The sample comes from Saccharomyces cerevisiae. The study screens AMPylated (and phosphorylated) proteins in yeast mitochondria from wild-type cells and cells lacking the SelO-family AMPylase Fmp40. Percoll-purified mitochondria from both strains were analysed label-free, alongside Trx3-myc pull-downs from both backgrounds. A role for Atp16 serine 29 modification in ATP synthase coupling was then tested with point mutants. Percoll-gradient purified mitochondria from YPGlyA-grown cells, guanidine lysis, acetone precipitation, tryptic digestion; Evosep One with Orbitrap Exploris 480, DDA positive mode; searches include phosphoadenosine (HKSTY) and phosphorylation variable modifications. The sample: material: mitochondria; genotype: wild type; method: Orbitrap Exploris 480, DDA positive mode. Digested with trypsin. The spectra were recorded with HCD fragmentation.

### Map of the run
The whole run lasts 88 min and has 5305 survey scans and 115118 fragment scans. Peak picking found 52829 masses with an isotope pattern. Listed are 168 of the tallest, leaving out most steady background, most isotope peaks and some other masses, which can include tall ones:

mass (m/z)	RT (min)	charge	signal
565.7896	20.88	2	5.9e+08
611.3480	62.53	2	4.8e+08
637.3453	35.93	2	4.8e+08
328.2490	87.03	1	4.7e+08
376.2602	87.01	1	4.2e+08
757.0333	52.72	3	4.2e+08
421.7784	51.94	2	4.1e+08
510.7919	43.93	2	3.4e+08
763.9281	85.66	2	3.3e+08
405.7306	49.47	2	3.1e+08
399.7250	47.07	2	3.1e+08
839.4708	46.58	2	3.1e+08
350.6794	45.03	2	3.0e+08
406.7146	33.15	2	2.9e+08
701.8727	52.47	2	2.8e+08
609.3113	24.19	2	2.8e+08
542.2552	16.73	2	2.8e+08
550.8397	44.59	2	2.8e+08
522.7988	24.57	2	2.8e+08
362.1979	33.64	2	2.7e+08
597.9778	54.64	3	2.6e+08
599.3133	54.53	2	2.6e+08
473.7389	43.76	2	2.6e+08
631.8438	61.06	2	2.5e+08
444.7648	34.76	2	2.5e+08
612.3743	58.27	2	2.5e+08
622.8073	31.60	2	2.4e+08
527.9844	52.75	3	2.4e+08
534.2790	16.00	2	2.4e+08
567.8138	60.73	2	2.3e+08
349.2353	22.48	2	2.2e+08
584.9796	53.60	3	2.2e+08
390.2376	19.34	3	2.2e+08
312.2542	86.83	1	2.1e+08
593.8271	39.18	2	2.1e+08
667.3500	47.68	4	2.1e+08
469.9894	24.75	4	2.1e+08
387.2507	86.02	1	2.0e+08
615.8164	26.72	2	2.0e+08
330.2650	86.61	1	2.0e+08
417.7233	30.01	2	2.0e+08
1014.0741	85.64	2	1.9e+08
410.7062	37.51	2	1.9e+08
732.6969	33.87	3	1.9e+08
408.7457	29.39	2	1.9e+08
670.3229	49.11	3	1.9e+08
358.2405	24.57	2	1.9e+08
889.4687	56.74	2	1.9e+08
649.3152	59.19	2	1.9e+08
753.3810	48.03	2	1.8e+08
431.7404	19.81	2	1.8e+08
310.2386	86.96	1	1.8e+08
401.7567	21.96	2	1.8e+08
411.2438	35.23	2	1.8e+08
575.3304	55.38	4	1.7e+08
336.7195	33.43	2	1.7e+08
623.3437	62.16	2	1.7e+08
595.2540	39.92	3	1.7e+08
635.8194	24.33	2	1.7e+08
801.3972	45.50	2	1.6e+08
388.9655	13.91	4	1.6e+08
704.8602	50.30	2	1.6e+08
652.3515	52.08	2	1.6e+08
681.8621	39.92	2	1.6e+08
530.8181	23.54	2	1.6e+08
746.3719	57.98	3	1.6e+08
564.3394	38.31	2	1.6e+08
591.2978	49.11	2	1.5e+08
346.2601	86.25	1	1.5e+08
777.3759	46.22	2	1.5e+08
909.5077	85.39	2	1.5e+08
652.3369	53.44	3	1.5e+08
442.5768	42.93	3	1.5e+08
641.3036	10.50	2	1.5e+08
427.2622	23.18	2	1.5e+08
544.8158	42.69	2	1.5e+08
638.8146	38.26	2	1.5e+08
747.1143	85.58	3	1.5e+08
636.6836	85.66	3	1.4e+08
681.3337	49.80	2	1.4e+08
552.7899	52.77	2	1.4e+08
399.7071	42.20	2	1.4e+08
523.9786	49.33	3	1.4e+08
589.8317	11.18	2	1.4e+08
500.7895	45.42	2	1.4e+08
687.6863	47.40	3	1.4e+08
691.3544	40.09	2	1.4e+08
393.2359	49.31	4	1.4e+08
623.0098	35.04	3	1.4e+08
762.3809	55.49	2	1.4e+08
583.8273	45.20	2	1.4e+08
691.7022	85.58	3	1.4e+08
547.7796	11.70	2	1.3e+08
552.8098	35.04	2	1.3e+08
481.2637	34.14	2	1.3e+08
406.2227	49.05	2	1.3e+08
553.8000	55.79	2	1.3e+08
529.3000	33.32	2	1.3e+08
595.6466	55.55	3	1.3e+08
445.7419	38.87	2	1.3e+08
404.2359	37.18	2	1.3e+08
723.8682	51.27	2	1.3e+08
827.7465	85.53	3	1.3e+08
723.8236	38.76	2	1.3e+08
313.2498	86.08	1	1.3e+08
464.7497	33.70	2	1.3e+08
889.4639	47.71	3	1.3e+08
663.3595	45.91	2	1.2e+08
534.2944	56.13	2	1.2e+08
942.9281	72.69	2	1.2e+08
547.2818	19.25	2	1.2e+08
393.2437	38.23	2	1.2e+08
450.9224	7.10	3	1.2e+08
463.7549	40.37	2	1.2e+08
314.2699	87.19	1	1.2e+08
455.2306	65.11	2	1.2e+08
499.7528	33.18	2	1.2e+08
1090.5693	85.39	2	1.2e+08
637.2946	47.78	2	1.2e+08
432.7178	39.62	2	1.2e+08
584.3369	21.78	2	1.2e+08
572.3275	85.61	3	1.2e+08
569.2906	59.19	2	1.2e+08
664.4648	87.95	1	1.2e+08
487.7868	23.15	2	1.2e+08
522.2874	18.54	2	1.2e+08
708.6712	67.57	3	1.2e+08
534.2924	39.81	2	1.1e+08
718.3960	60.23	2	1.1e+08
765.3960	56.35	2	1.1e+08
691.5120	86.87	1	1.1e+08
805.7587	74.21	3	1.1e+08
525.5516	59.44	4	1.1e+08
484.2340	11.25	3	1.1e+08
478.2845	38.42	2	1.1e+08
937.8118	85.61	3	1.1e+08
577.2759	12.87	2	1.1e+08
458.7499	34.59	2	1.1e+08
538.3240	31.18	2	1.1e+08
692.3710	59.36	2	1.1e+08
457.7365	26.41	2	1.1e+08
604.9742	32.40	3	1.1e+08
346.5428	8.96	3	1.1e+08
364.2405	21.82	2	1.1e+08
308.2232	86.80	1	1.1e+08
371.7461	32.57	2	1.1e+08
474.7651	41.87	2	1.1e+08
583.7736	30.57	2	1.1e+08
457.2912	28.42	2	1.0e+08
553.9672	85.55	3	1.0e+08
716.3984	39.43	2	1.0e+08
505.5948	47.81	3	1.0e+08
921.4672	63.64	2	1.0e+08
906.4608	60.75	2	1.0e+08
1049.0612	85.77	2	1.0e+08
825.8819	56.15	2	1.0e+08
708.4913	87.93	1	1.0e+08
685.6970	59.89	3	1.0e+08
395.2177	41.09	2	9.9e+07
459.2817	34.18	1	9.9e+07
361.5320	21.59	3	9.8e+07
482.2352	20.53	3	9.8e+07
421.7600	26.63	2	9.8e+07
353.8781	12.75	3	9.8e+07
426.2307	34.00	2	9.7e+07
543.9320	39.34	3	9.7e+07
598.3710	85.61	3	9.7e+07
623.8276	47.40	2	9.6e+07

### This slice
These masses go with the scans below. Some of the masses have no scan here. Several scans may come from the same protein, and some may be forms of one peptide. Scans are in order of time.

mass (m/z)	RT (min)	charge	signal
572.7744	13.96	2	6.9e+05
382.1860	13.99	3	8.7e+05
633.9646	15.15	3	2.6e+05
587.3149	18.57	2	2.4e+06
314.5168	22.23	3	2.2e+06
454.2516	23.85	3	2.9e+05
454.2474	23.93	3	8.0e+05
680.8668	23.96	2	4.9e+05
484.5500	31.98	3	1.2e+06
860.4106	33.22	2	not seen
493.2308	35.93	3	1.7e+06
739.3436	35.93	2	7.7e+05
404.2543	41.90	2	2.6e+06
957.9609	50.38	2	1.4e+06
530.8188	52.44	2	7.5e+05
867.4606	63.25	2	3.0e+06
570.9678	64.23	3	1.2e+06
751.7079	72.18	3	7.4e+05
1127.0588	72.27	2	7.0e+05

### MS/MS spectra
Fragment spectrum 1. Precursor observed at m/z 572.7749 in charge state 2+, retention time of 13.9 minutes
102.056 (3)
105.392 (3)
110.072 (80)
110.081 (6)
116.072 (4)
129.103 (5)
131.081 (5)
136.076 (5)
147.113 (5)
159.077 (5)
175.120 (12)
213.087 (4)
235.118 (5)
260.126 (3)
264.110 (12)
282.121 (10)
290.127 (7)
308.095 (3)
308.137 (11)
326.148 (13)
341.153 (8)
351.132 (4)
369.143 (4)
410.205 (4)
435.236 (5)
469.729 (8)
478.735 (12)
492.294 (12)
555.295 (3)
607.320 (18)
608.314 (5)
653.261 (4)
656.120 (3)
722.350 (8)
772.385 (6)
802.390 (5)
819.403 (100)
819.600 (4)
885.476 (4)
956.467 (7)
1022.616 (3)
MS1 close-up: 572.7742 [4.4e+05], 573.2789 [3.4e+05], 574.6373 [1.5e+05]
Proposed sequence: STHPDDAFVR
P(correct): 0.99
From: Mitochondrial intermediate peptidase (OCT1, P35999)
Peak annotations: 175.120: y1 | 492.294: y4 | 607.320: y5 | 722.350: y6 | 819.403: y7 | 410.205: y7^2+ | 956.467: y8 | 478.735: y8^2+ | 326.148: b3 | 653.261: b6 | 469.729: y8-H2O^2+ | 308.137: b3-H2O | 213.087: int PD | 235.118: int HP | 110.072: H immonium

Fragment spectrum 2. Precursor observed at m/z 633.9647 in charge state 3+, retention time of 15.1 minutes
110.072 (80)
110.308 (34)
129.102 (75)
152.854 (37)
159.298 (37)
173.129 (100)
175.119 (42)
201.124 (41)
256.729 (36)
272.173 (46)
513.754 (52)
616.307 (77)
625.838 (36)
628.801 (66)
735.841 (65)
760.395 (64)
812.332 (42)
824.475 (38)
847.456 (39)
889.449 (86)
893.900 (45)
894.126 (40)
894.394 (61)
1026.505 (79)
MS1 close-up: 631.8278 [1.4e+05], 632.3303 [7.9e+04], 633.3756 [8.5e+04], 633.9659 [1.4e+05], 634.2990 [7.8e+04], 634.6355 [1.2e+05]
Proposed sequence: LSNDVDTEHENSLSSPR
P(correct): 0.99
From: tRNA-splicing endonuclease subunit SEN15 (SEN15, Q04675)
Peak annotations: 175.119: y1 | 272.173: y2 | 760.395: y7 | 889.449: y8 | 1026.505: y9 | 513.754: y9^2+ | 628.801: y11^2+ | 735.841: y13^2+ | 893.900: y16^2+ | 201.124: b2 | 173.129: a2 | 110.072: H immonium | 894.394: y16^2+ isotope

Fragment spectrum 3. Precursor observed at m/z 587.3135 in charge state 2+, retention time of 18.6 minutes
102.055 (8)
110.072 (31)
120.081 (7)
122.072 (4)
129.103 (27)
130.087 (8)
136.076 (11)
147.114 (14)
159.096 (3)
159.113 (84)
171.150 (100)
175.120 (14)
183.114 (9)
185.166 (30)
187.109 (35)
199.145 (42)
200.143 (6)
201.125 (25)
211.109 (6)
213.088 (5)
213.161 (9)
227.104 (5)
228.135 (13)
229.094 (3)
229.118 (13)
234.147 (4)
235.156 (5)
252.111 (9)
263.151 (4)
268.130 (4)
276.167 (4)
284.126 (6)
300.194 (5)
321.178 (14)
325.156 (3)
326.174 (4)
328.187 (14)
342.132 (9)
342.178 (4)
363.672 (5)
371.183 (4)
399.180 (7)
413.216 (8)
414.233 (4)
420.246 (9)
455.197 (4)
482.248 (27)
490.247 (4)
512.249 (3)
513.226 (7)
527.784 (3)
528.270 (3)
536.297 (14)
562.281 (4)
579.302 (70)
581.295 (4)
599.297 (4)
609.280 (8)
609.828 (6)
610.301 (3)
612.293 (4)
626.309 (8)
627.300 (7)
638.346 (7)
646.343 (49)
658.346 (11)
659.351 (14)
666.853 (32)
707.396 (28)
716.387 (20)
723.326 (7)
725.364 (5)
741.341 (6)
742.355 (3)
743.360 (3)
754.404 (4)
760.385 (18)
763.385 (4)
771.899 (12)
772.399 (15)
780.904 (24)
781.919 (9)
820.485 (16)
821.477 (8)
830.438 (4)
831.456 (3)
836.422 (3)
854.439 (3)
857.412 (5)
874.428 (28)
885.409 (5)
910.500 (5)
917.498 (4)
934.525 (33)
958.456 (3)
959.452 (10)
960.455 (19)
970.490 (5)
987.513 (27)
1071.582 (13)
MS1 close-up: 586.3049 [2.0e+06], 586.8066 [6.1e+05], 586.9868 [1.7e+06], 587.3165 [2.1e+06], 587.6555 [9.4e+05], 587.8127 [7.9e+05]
Proposed sequence: SVLNNPEVSSK
P(correct): 0.99
From: Mitochondrial intermediate peptidase (OCT1, P35999)
Peak annotations: 147.114: y1 | 234.147: y2 | 321.178: y3 | 420.246: y4 | 646.343: y6 | 760.385: y7 | 874.428: y8 | 987.513: y9 | 187.109: b2 | 300.194: b3 | 414.233: b4 | 129.103: y1-H2O | 130.087: y1-NH3 | 743.360: y7-NH3 | 970.490: y9-NH3 | 836.422: b8-NH3 | 159.113: a2 | 326.174: int PEV | 342.178: int LNN | 102.055: E immonium

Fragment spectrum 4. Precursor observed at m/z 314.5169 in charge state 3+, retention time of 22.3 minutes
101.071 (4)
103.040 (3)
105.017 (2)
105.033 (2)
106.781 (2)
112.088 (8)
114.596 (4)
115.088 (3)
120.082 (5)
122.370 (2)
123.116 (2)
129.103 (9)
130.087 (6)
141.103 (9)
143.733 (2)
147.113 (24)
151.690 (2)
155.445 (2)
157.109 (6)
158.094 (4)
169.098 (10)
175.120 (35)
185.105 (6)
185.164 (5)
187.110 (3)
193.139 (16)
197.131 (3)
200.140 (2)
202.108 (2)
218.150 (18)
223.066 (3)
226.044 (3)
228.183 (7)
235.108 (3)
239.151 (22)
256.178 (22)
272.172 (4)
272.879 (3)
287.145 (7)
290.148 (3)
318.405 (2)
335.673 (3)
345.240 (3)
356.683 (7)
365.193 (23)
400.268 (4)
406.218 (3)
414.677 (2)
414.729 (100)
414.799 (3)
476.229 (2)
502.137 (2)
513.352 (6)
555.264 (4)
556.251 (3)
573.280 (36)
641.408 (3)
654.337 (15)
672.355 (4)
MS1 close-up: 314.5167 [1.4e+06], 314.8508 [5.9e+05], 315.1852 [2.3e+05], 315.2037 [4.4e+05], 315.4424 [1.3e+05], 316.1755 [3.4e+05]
Proposed sequence: LVRPWDR
P(correct): 0.99
From: Mitochondrial intermediate peptidase (OCT1, P35999)
Peak annotations: 175.120: y1 | 290.148: y2 | 476.229: y3 | 573.280: y4 | 287.145: y4^2+ | 365.193: y5^2+ | 414.729: y6^2+ | 157.109: y1-H2O | 158.094: y1-NH3 | 555.264: y4-H2O | 556.251: y4-NH3 | 356.683: y5-NH3^2+ | 406.218: y6-NH3^2+ | 185.164: a2 | 228.183: int VR-CO | 256.178: int VR | 112.088: R-NH3 immonium

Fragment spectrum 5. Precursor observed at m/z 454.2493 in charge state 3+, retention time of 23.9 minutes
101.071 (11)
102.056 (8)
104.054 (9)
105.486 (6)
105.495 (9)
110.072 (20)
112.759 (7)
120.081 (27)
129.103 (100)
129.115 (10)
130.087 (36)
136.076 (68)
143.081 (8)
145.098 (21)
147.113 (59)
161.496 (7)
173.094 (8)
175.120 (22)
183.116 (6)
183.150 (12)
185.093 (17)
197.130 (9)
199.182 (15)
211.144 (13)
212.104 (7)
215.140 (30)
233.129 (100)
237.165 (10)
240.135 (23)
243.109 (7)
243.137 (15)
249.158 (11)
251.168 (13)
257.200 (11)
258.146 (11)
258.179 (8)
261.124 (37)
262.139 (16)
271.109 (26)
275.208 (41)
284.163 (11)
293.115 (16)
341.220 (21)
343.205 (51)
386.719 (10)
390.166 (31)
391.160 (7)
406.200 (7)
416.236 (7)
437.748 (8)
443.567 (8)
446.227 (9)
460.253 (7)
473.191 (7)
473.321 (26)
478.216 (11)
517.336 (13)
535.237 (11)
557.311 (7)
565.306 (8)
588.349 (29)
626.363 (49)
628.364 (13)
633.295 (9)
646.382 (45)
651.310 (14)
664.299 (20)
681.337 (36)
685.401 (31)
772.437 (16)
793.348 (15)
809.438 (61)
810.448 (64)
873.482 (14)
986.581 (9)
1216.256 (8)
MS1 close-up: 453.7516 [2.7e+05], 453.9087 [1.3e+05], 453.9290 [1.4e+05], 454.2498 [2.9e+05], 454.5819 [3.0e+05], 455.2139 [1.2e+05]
Proposed sequence: NPYLTSPDGLRK
P(correct): 0.99
From: Mitochondrial intermediate peptidase (OCT1, P35999)
Peak annotations: 147.113: y1 | 473.321: y4 | 237.165: y4^2+ | 588.349: y5 | 685.401: y6 | 343.205: y6^2+ | 772.437: y7 | 386.719: y7^2+ | 873.482: y8 | 416.236: y11^3+ | 212.104: b2 | 129.103: y1-H2O | 130.087: y1-NH3 | 129.115: R immonium | 136.076: Y immonium

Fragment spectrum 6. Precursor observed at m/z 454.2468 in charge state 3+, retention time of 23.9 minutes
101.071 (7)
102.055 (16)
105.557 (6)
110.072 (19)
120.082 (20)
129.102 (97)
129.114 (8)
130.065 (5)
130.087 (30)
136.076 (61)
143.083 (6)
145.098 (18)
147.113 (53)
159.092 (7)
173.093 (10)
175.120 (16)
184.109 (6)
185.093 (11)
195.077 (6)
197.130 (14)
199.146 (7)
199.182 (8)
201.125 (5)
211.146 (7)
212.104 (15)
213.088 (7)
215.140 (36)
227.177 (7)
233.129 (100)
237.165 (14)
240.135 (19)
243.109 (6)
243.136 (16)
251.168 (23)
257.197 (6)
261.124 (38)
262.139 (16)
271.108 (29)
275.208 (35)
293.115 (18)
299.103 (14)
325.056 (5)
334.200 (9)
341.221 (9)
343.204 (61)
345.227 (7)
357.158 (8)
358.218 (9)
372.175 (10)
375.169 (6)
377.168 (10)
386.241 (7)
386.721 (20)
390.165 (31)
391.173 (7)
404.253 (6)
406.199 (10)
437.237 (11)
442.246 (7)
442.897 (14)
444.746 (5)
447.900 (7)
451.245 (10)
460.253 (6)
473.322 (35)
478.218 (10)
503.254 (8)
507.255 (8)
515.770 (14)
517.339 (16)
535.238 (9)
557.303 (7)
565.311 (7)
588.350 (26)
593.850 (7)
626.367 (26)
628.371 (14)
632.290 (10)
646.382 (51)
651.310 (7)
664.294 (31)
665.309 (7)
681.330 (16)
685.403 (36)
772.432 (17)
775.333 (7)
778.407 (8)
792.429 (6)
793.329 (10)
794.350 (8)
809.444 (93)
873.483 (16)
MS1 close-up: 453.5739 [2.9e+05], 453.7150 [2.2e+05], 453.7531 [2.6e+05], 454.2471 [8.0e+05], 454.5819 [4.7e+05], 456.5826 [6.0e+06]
Same precursor as scan 5 and at about the same time. The peaks in common include that scan's y4, y4^2+, y5, y6, y6^2+, y7, y7^2+ and y8.
Proposed sequence: NPYLTSPDGLRK
P(correct): 0.99
From: Mitochondrial intermediate peptidase (OCT1, P35999)
Peak annotations: 147.113: y1 | 473.322: y4 | 237.165: y4^2+ | 588.350: y5 | 685.403: y6 | 343.204: y6^2+ | 772.432: y7 | 386.721: y7^2+ | 873.483: y8 | 212.104: b2 | 375.169: b3 | 129.102: y1-H2O | 130.087: y1-NH3 | 334.200: y6-H2O^2+ | 195.077: b2-NH3 | 357.158: b3-H2O | 184.109: a2 | 442.246: int DGLR | 129.114: R immonium | 136.076: Y immonium

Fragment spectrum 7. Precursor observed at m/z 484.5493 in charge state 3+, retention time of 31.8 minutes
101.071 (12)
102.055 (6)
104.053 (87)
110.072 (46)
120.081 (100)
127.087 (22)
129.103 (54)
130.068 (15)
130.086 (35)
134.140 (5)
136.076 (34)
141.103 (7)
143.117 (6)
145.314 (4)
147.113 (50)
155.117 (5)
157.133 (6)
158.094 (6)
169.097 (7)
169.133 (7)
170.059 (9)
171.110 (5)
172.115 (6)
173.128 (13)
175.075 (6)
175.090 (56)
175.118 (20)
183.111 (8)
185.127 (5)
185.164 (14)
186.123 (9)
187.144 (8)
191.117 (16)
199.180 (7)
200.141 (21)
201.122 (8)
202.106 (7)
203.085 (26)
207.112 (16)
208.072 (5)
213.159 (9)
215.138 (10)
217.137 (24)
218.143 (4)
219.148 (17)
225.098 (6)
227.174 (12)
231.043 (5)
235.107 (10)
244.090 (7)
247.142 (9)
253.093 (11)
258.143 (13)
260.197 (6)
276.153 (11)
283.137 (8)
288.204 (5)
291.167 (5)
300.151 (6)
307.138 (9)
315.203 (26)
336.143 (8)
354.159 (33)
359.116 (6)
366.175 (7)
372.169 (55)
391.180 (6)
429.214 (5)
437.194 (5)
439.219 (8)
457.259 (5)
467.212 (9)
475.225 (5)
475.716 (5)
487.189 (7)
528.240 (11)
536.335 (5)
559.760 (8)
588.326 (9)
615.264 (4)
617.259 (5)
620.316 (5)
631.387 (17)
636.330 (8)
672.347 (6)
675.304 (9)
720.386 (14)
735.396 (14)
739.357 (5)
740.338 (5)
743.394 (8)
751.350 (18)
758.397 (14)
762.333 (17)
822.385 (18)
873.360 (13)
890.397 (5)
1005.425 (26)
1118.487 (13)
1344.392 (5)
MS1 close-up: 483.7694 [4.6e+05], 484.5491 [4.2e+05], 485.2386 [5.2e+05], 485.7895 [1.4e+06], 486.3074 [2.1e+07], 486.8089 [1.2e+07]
Proposed sequence: MAMLDQSFHDEK
P(correct): 0.99
From: Mitochondrial intermediate peptidase (OCT1, P35999)
Peak annotations: 147.113: y1 | 276.153: y2 | 391.180: y3 | 528.240: y4 | 675.304: y5 | 762.333: y6 | 890.397: y7 | 1005.425: y8 | 559.760: y9^2+ | 203.085: b2 | 129.103: y1-H2O | 130.086: y1-NH3 | 258.143: y2-H2O | 130.068: y2-NH3^2+ | 873.360: y7-NH3 | 437.194: y7-NH3^2+ | 175.090: a2 | 372.169: int SFH | 487.189: int SFHD | 101.071: Q immonium | 102.055: E immonium | 104.053: M immonium | 110.072: H immonium | 120.081: F immonium

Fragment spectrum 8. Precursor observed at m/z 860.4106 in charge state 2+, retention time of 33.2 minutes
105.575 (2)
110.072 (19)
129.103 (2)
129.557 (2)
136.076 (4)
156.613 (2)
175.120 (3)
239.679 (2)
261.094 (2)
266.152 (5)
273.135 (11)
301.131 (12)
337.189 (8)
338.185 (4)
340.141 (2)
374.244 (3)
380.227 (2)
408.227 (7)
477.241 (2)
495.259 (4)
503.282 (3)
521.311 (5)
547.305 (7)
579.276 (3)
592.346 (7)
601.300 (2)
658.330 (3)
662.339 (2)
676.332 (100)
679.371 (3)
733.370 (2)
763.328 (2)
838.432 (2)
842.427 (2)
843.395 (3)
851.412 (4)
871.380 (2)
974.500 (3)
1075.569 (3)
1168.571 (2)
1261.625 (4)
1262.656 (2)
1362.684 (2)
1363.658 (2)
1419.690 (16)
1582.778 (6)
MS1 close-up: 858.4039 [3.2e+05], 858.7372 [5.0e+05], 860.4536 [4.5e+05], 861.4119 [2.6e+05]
Proposed sequence: HYGTGETIQADMLQR
P(correct): 0.99
From: Mitochondrial intermediate peptidase (OCT1, P35999)
Peak annotations: 175.120: y1 | 547.305: y4 | 662.339: y5 | 733.370: y6 | 974.500: y8 | 1075.569: y9 | 1261.625: y11 | 1362.684: y12 | 1419.690: y13 | 1582.778: y14 | 301.131: b2 | 340.141: b3-H2O | 273.135: a2 | 851.412: precursor-H2O^2+ | 110.072: H immonium | 136.076: Y immonium

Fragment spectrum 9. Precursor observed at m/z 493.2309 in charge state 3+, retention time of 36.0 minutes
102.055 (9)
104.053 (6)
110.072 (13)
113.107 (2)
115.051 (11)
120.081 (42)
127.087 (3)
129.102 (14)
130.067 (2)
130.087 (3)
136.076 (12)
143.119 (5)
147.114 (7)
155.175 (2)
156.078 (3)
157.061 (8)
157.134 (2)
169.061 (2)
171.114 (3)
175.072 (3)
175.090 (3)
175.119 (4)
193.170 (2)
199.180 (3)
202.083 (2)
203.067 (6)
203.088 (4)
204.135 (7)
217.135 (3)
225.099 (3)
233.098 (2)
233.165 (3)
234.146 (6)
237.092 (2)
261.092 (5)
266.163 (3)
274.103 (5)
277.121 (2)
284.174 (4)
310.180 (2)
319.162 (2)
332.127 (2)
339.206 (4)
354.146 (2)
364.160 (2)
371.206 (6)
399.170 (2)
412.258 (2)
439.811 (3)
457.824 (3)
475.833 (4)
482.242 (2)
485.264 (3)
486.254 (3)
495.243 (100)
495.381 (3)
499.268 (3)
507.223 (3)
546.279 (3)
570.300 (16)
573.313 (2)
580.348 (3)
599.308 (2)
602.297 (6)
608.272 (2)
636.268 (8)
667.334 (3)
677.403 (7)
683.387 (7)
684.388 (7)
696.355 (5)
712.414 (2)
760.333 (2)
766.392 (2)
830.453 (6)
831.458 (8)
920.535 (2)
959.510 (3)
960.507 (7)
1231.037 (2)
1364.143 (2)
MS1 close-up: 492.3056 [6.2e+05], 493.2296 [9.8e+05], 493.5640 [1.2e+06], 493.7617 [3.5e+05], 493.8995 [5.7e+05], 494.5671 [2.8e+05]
Proposed sequence: GGSDAMEFIAQSHK
P(correct): 0.99
From: Mitochondrial intermediate peptidase (OCT1, P35999)
Peak annotations: 147.114: y1 | 284.174: y2 | 371.206: y3 | 499.268: y4 | 570.300: y5 | 683.387: y6 | 830.453: y7 | 959.510: y8 | 115.051: b2 | 202.083: b3 | 129.102: y1-H2O | 130.087: y1-NH3 | 266.163: y2-H2O | 482.242: y4-NH3 | 274.103: int SDA | 332.127: int AME | 102.055: E immonium | 104.053: M immonium | 110.072: H immonium | 120.081: F immonium

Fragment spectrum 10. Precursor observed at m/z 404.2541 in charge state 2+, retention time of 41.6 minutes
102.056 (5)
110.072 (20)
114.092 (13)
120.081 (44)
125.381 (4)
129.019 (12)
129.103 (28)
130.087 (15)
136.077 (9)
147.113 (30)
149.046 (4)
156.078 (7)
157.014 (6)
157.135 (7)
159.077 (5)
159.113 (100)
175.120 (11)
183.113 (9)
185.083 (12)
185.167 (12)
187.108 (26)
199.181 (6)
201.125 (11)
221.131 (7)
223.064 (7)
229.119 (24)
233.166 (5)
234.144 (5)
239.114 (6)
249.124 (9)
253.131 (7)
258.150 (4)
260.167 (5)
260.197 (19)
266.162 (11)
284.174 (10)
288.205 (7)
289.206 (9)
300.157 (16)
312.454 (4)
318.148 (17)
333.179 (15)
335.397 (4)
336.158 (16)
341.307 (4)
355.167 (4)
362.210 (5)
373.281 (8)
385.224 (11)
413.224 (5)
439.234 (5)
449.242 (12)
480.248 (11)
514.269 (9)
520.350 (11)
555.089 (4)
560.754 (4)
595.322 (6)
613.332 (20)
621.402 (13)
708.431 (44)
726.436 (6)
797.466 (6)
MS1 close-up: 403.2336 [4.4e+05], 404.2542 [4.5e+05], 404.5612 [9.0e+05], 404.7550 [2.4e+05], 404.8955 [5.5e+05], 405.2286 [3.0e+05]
Proposed sequence: VSTFLLK
P(correct): 0.95
From: Mitochondrial intermediate peptidase (OCT1, P35999)
Peak annotations: 147.113: y1 | 260.197: y2 | 373.281: y3 | 520.350: y4 | 621.402: y5 | 708.431: y6 | 187.108: b2 | 129.103: y1-H2O | 130.087: y1-NH3 | 159.113: a2 | 318.148: int STF-H2O | 336.158: int STF | 362.210: int TFL | 449.242: int STFL | 120.081: F immonium

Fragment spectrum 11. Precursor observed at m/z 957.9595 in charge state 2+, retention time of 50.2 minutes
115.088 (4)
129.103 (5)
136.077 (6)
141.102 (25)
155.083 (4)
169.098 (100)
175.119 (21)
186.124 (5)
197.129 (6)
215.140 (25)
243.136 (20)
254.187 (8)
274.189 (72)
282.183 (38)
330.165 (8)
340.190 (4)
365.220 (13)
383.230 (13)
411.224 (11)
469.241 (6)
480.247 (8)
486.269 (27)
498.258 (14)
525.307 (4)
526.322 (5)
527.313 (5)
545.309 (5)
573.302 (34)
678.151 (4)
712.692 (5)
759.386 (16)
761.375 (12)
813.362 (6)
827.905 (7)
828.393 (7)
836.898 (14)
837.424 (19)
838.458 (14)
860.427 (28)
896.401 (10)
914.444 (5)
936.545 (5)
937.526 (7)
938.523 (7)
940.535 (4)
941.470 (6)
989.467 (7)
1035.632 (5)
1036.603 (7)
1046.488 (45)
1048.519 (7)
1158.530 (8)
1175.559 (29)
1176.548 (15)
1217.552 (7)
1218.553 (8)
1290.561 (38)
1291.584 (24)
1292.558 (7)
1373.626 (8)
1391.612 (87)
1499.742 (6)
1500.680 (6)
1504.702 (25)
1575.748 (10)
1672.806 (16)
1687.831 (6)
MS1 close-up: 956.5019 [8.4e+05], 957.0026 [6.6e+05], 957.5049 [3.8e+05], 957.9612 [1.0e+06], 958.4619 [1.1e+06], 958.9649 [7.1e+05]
Proposed sequence: LEPAITDEGETWSPDVR
P(correct): 0.99
From: Mitochondrial intermediate peptidase (OCT1, P35999)
Peak annotations: 175.119: y1 | 274.189: y2 | 486.269: y4 | 573.302: y5 | 759.386: y6 | 860.427: y7 | 989.467: y8 | 1046.488: y9 | 1290.561: y11 | 1391.612: y12 | 1504.702: y13 | 1575.748: y14 | 1672.806: y15 | 836.898: y15^2+ | 243.136: b2 | 340.190: b3 | 411.224: b4 | 469.241: y4-NH3 | 827.905: y15-H2O^2+ | 828.393: y15-NH3^2+ | 215.140: a2 | 383.230: a4 | 141.102: int PA-CO | 169.098: int PA | 282.183: int PAI | 330.165: int ITD | 498.258: int PAITD

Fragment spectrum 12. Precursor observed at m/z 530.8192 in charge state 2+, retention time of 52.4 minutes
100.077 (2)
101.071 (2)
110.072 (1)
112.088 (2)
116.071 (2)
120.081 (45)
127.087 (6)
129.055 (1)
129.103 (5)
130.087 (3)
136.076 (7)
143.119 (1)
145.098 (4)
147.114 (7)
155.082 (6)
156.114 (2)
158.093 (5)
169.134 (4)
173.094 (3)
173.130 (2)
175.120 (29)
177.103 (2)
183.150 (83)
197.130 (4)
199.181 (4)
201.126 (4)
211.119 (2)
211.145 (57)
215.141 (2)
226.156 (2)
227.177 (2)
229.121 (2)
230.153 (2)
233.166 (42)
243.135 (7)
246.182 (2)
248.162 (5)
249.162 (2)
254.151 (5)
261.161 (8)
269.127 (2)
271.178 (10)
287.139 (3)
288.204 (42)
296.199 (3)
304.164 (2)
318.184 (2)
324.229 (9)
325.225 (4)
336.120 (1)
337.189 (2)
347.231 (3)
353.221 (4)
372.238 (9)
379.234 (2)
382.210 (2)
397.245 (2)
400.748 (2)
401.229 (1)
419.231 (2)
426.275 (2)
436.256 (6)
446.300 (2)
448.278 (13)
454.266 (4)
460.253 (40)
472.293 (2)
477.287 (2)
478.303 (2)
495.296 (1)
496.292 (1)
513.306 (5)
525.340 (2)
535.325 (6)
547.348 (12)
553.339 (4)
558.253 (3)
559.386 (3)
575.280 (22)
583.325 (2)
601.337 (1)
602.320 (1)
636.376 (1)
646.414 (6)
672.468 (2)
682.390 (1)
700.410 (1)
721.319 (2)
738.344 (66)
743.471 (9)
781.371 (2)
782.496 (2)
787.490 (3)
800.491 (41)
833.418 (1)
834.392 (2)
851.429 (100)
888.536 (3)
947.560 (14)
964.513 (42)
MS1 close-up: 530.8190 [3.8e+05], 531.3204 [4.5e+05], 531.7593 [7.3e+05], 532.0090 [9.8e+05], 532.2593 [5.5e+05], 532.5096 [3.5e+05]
Proposed sequence: ATTDIISLVK
P(correct): 0.90
From: tRNA-splicing endonuclease subunit SEN15 (SEN15, Q04675)
Peak annotations: 147.114: y1 | 246.182: y2 | 446.300: y4 | 559.386: y5 | 672.468: y6 | 787.490: y7 | 888.536: y8 | 495.296: y9^2+ | 173.094: b2 | 129.103: y1-H2O | 130.087: y1-NH3 | 436.256: y8-NH3^2+ | 155.082: b2-H2O | 145.098: a2

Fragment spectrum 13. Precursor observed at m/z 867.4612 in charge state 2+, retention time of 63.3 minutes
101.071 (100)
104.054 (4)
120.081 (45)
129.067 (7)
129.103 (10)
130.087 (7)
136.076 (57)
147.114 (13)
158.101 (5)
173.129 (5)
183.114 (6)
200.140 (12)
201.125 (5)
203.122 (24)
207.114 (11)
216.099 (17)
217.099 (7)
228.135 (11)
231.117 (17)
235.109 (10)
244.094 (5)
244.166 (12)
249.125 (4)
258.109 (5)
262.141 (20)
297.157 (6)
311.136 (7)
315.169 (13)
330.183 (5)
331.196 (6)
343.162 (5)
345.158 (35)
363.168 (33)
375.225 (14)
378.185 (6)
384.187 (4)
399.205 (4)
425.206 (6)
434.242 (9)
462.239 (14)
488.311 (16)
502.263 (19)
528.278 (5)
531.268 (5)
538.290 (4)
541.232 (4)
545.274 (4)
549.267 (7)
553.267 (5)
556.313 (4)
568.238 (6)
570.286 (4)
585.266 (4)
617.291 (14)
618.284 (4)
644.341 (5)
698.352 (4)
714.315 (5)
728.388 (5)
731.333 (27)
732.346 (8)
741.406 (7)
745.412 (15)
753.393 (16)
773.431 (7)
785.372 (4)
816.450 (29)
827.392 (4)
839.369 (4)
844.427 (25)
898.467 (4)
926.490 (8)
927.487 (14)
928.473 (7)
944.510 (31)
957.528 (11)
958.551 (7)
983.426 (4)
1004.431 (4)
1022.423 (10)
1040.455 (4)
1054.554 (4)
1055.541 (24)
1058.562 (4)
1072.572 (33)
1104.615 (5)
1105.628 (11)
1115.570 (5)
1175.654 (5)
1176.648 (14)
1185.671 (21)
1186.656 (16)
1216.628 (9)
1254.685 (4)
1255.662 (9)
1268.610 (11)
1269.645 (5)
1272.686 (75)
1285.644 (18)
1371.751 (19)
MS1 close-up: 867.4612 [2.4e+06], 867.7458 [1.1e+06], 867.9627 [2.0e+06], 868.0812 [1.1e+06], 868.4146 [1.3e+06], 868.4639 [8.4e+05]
Proposed sequence: FSQVSLQQAQELLDK
P(correct): 0.99
From: Mitochondrial intermediate peptidase (OCT1, P35999)
Peak annotations: 147.114: y1 | 262.141: y2 | 375.225: y3 | 488.311: y4 | 745.412: y6 | 816.450: y7 | 944.510: y8 | 1072.572: y9 | 1272.686: y11 | 1371.751: y12 | 235.109: b2 | 363.168: b3 | 462.239: b4 | 549.267: b5 | 129.103: y1-H2O | 130.087: y1-NH3 | 728.388: y6-NH3 | 926.490: y8-H2O | 927.487: y8-NH3 | 1054.554: y9-H2O | 1055.541: y9-NH3 | 528.278: y9-NH3^2+ | 1254.685: y11-H2O | 1255.662: y11-NH3 | 741.406: y13-H2O^2+ | 217.099: b2-H2O | 345.158: b3-H2O | 644.341: b6-H2O | 207.114: a2 | 434.242: a4 | 173.129: int SL-CO | 183.114: int SL-H2O | 200.140: int QV-CO | 201.125: int SL | 216.099: int SQ | 228.135: int QV | 258.109: int QE | 297.157: int SQV-H2O | 315.169: int SQV | 101.071: Q immonium | 120.081: F immonium

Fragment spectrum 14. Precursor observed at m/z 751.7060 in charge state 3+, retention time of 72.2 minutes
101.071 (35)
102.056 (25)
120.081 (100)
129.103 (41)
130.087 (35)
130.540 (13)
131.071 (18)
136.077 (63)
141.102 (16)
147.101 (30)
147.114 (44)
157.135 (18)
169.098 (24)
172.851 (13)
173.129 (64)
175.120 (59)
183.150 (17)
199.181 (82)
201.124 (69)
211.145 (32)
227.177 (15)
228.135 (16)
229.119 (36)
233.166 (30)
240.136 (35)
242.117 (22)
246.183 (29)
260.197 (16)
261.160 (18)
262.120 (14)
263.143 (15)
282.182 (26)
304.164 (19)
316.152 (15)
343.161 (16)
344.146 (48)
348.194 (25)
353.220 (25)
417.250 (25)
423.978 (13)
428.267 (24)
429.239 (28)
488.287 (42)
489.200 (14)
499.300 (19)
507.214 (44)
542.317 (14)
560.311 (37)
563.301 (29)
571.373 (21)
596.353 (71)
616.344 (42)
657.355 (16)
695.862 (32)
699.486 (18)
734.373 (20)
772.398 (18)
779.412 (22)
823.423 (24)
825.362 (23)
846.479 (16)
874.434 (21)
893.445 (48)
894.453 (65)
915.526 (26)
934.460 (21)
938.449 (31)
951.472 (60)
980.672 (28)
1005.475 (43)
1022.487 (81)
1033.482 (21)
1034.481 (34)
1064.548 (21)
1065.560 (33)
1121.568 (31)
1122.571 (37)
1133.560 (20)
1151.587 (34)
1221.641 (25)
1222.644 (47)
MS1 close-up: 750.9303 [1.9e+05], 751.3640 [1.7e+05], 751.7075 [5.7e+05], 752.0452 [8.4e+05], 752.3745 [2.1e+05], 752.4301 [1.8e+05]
Proposed sequence: IISDIDNFDVVENYQALER
P(correct): 0.99
From: Mitochondrial intermediate peptidase (OCT1, P35999)
Peak annotations: 175.120: y1 | 304.164: y2 | 417.250: y3 | 488.287: y4 | 616.344: y5 | 779.412: y6 | 893.445: y7 | 1022.487: y8 | 1121.568: y9 | 227.177: b2 | 429.239: b4 | 542.317: b5 | 657.355: b6 | 1033.482: b9 | 1005.475: y8-NH3 | 199.181: a2 | 316.152: int ISD | 343.161: int IDN | 344.146: int DID | 101.071: Q immonium | 102.056: E immonium | 120.081: F immonium | 136.077: Y immonium | 1122.571: y9 isotope

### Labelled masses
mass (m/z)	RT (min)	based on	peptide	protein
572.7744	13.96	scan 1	STHPDDAFVR	OCT1
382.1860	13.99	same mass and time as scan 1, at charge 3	STHPDDAFVR	OCT1
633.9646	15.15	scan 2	LSNDVDTEHENSLSSPR	SEN15
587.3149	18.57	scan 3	SVLNNPEVSSK	OCT1
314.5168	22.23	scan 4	LVRPWDR	OCT1
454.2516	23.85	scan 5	NPYLTSPDGLRK	OCT1
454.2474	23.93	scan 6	NPYLTSPDGLRK	OCT1
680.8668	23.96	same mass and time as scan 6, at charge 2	NPYLTSPDGLRK	OCT1
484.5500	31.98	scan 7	MAMLDQSFHDEK	OCT1
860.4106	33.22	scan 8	HYGTGETIQADMLQR	OCT1
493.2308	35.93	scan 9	GGSDAMEFIAQSHK	OCT1
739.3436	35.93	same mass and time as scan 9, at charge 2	GGSDAMEFIAQSHK	OCT1
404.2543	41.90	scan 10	VSTFLLK	OCT1
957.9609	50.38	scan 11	LEPAITDEGETWSPDVR	OCT1
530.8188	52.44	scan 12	ATTDIISLVK	SEN15
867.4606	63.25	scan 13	FSQVSLQQAQELLDK	OCT1
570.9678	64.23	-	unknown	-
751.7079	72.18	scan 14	IISDIDNFDVVENYQALER	OCT1
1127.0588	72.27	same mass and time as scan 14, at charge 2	IISDIDNFDVVENYQALER	OCT1

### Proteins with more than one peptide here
- Scans 1, 3, 4, 5, 6, 7, 8, 9, 10, 11, 13 and 14: 11 peptides of Mitochondrial intermediate peptidase (OCT1, P35999). These scans cover residues 80-106, 142-151, 179-189, 258-264, 394-400, 446-462, 609-623, 642-672 and 758-771 of its 772 residues.
- Scans 2 and 12: 2 peptides of tRNA-splicing endonuclease subunit SEN15 (SEN15, Q04675). These scans cover residues 2-11 and 48-64 of its 128 residues.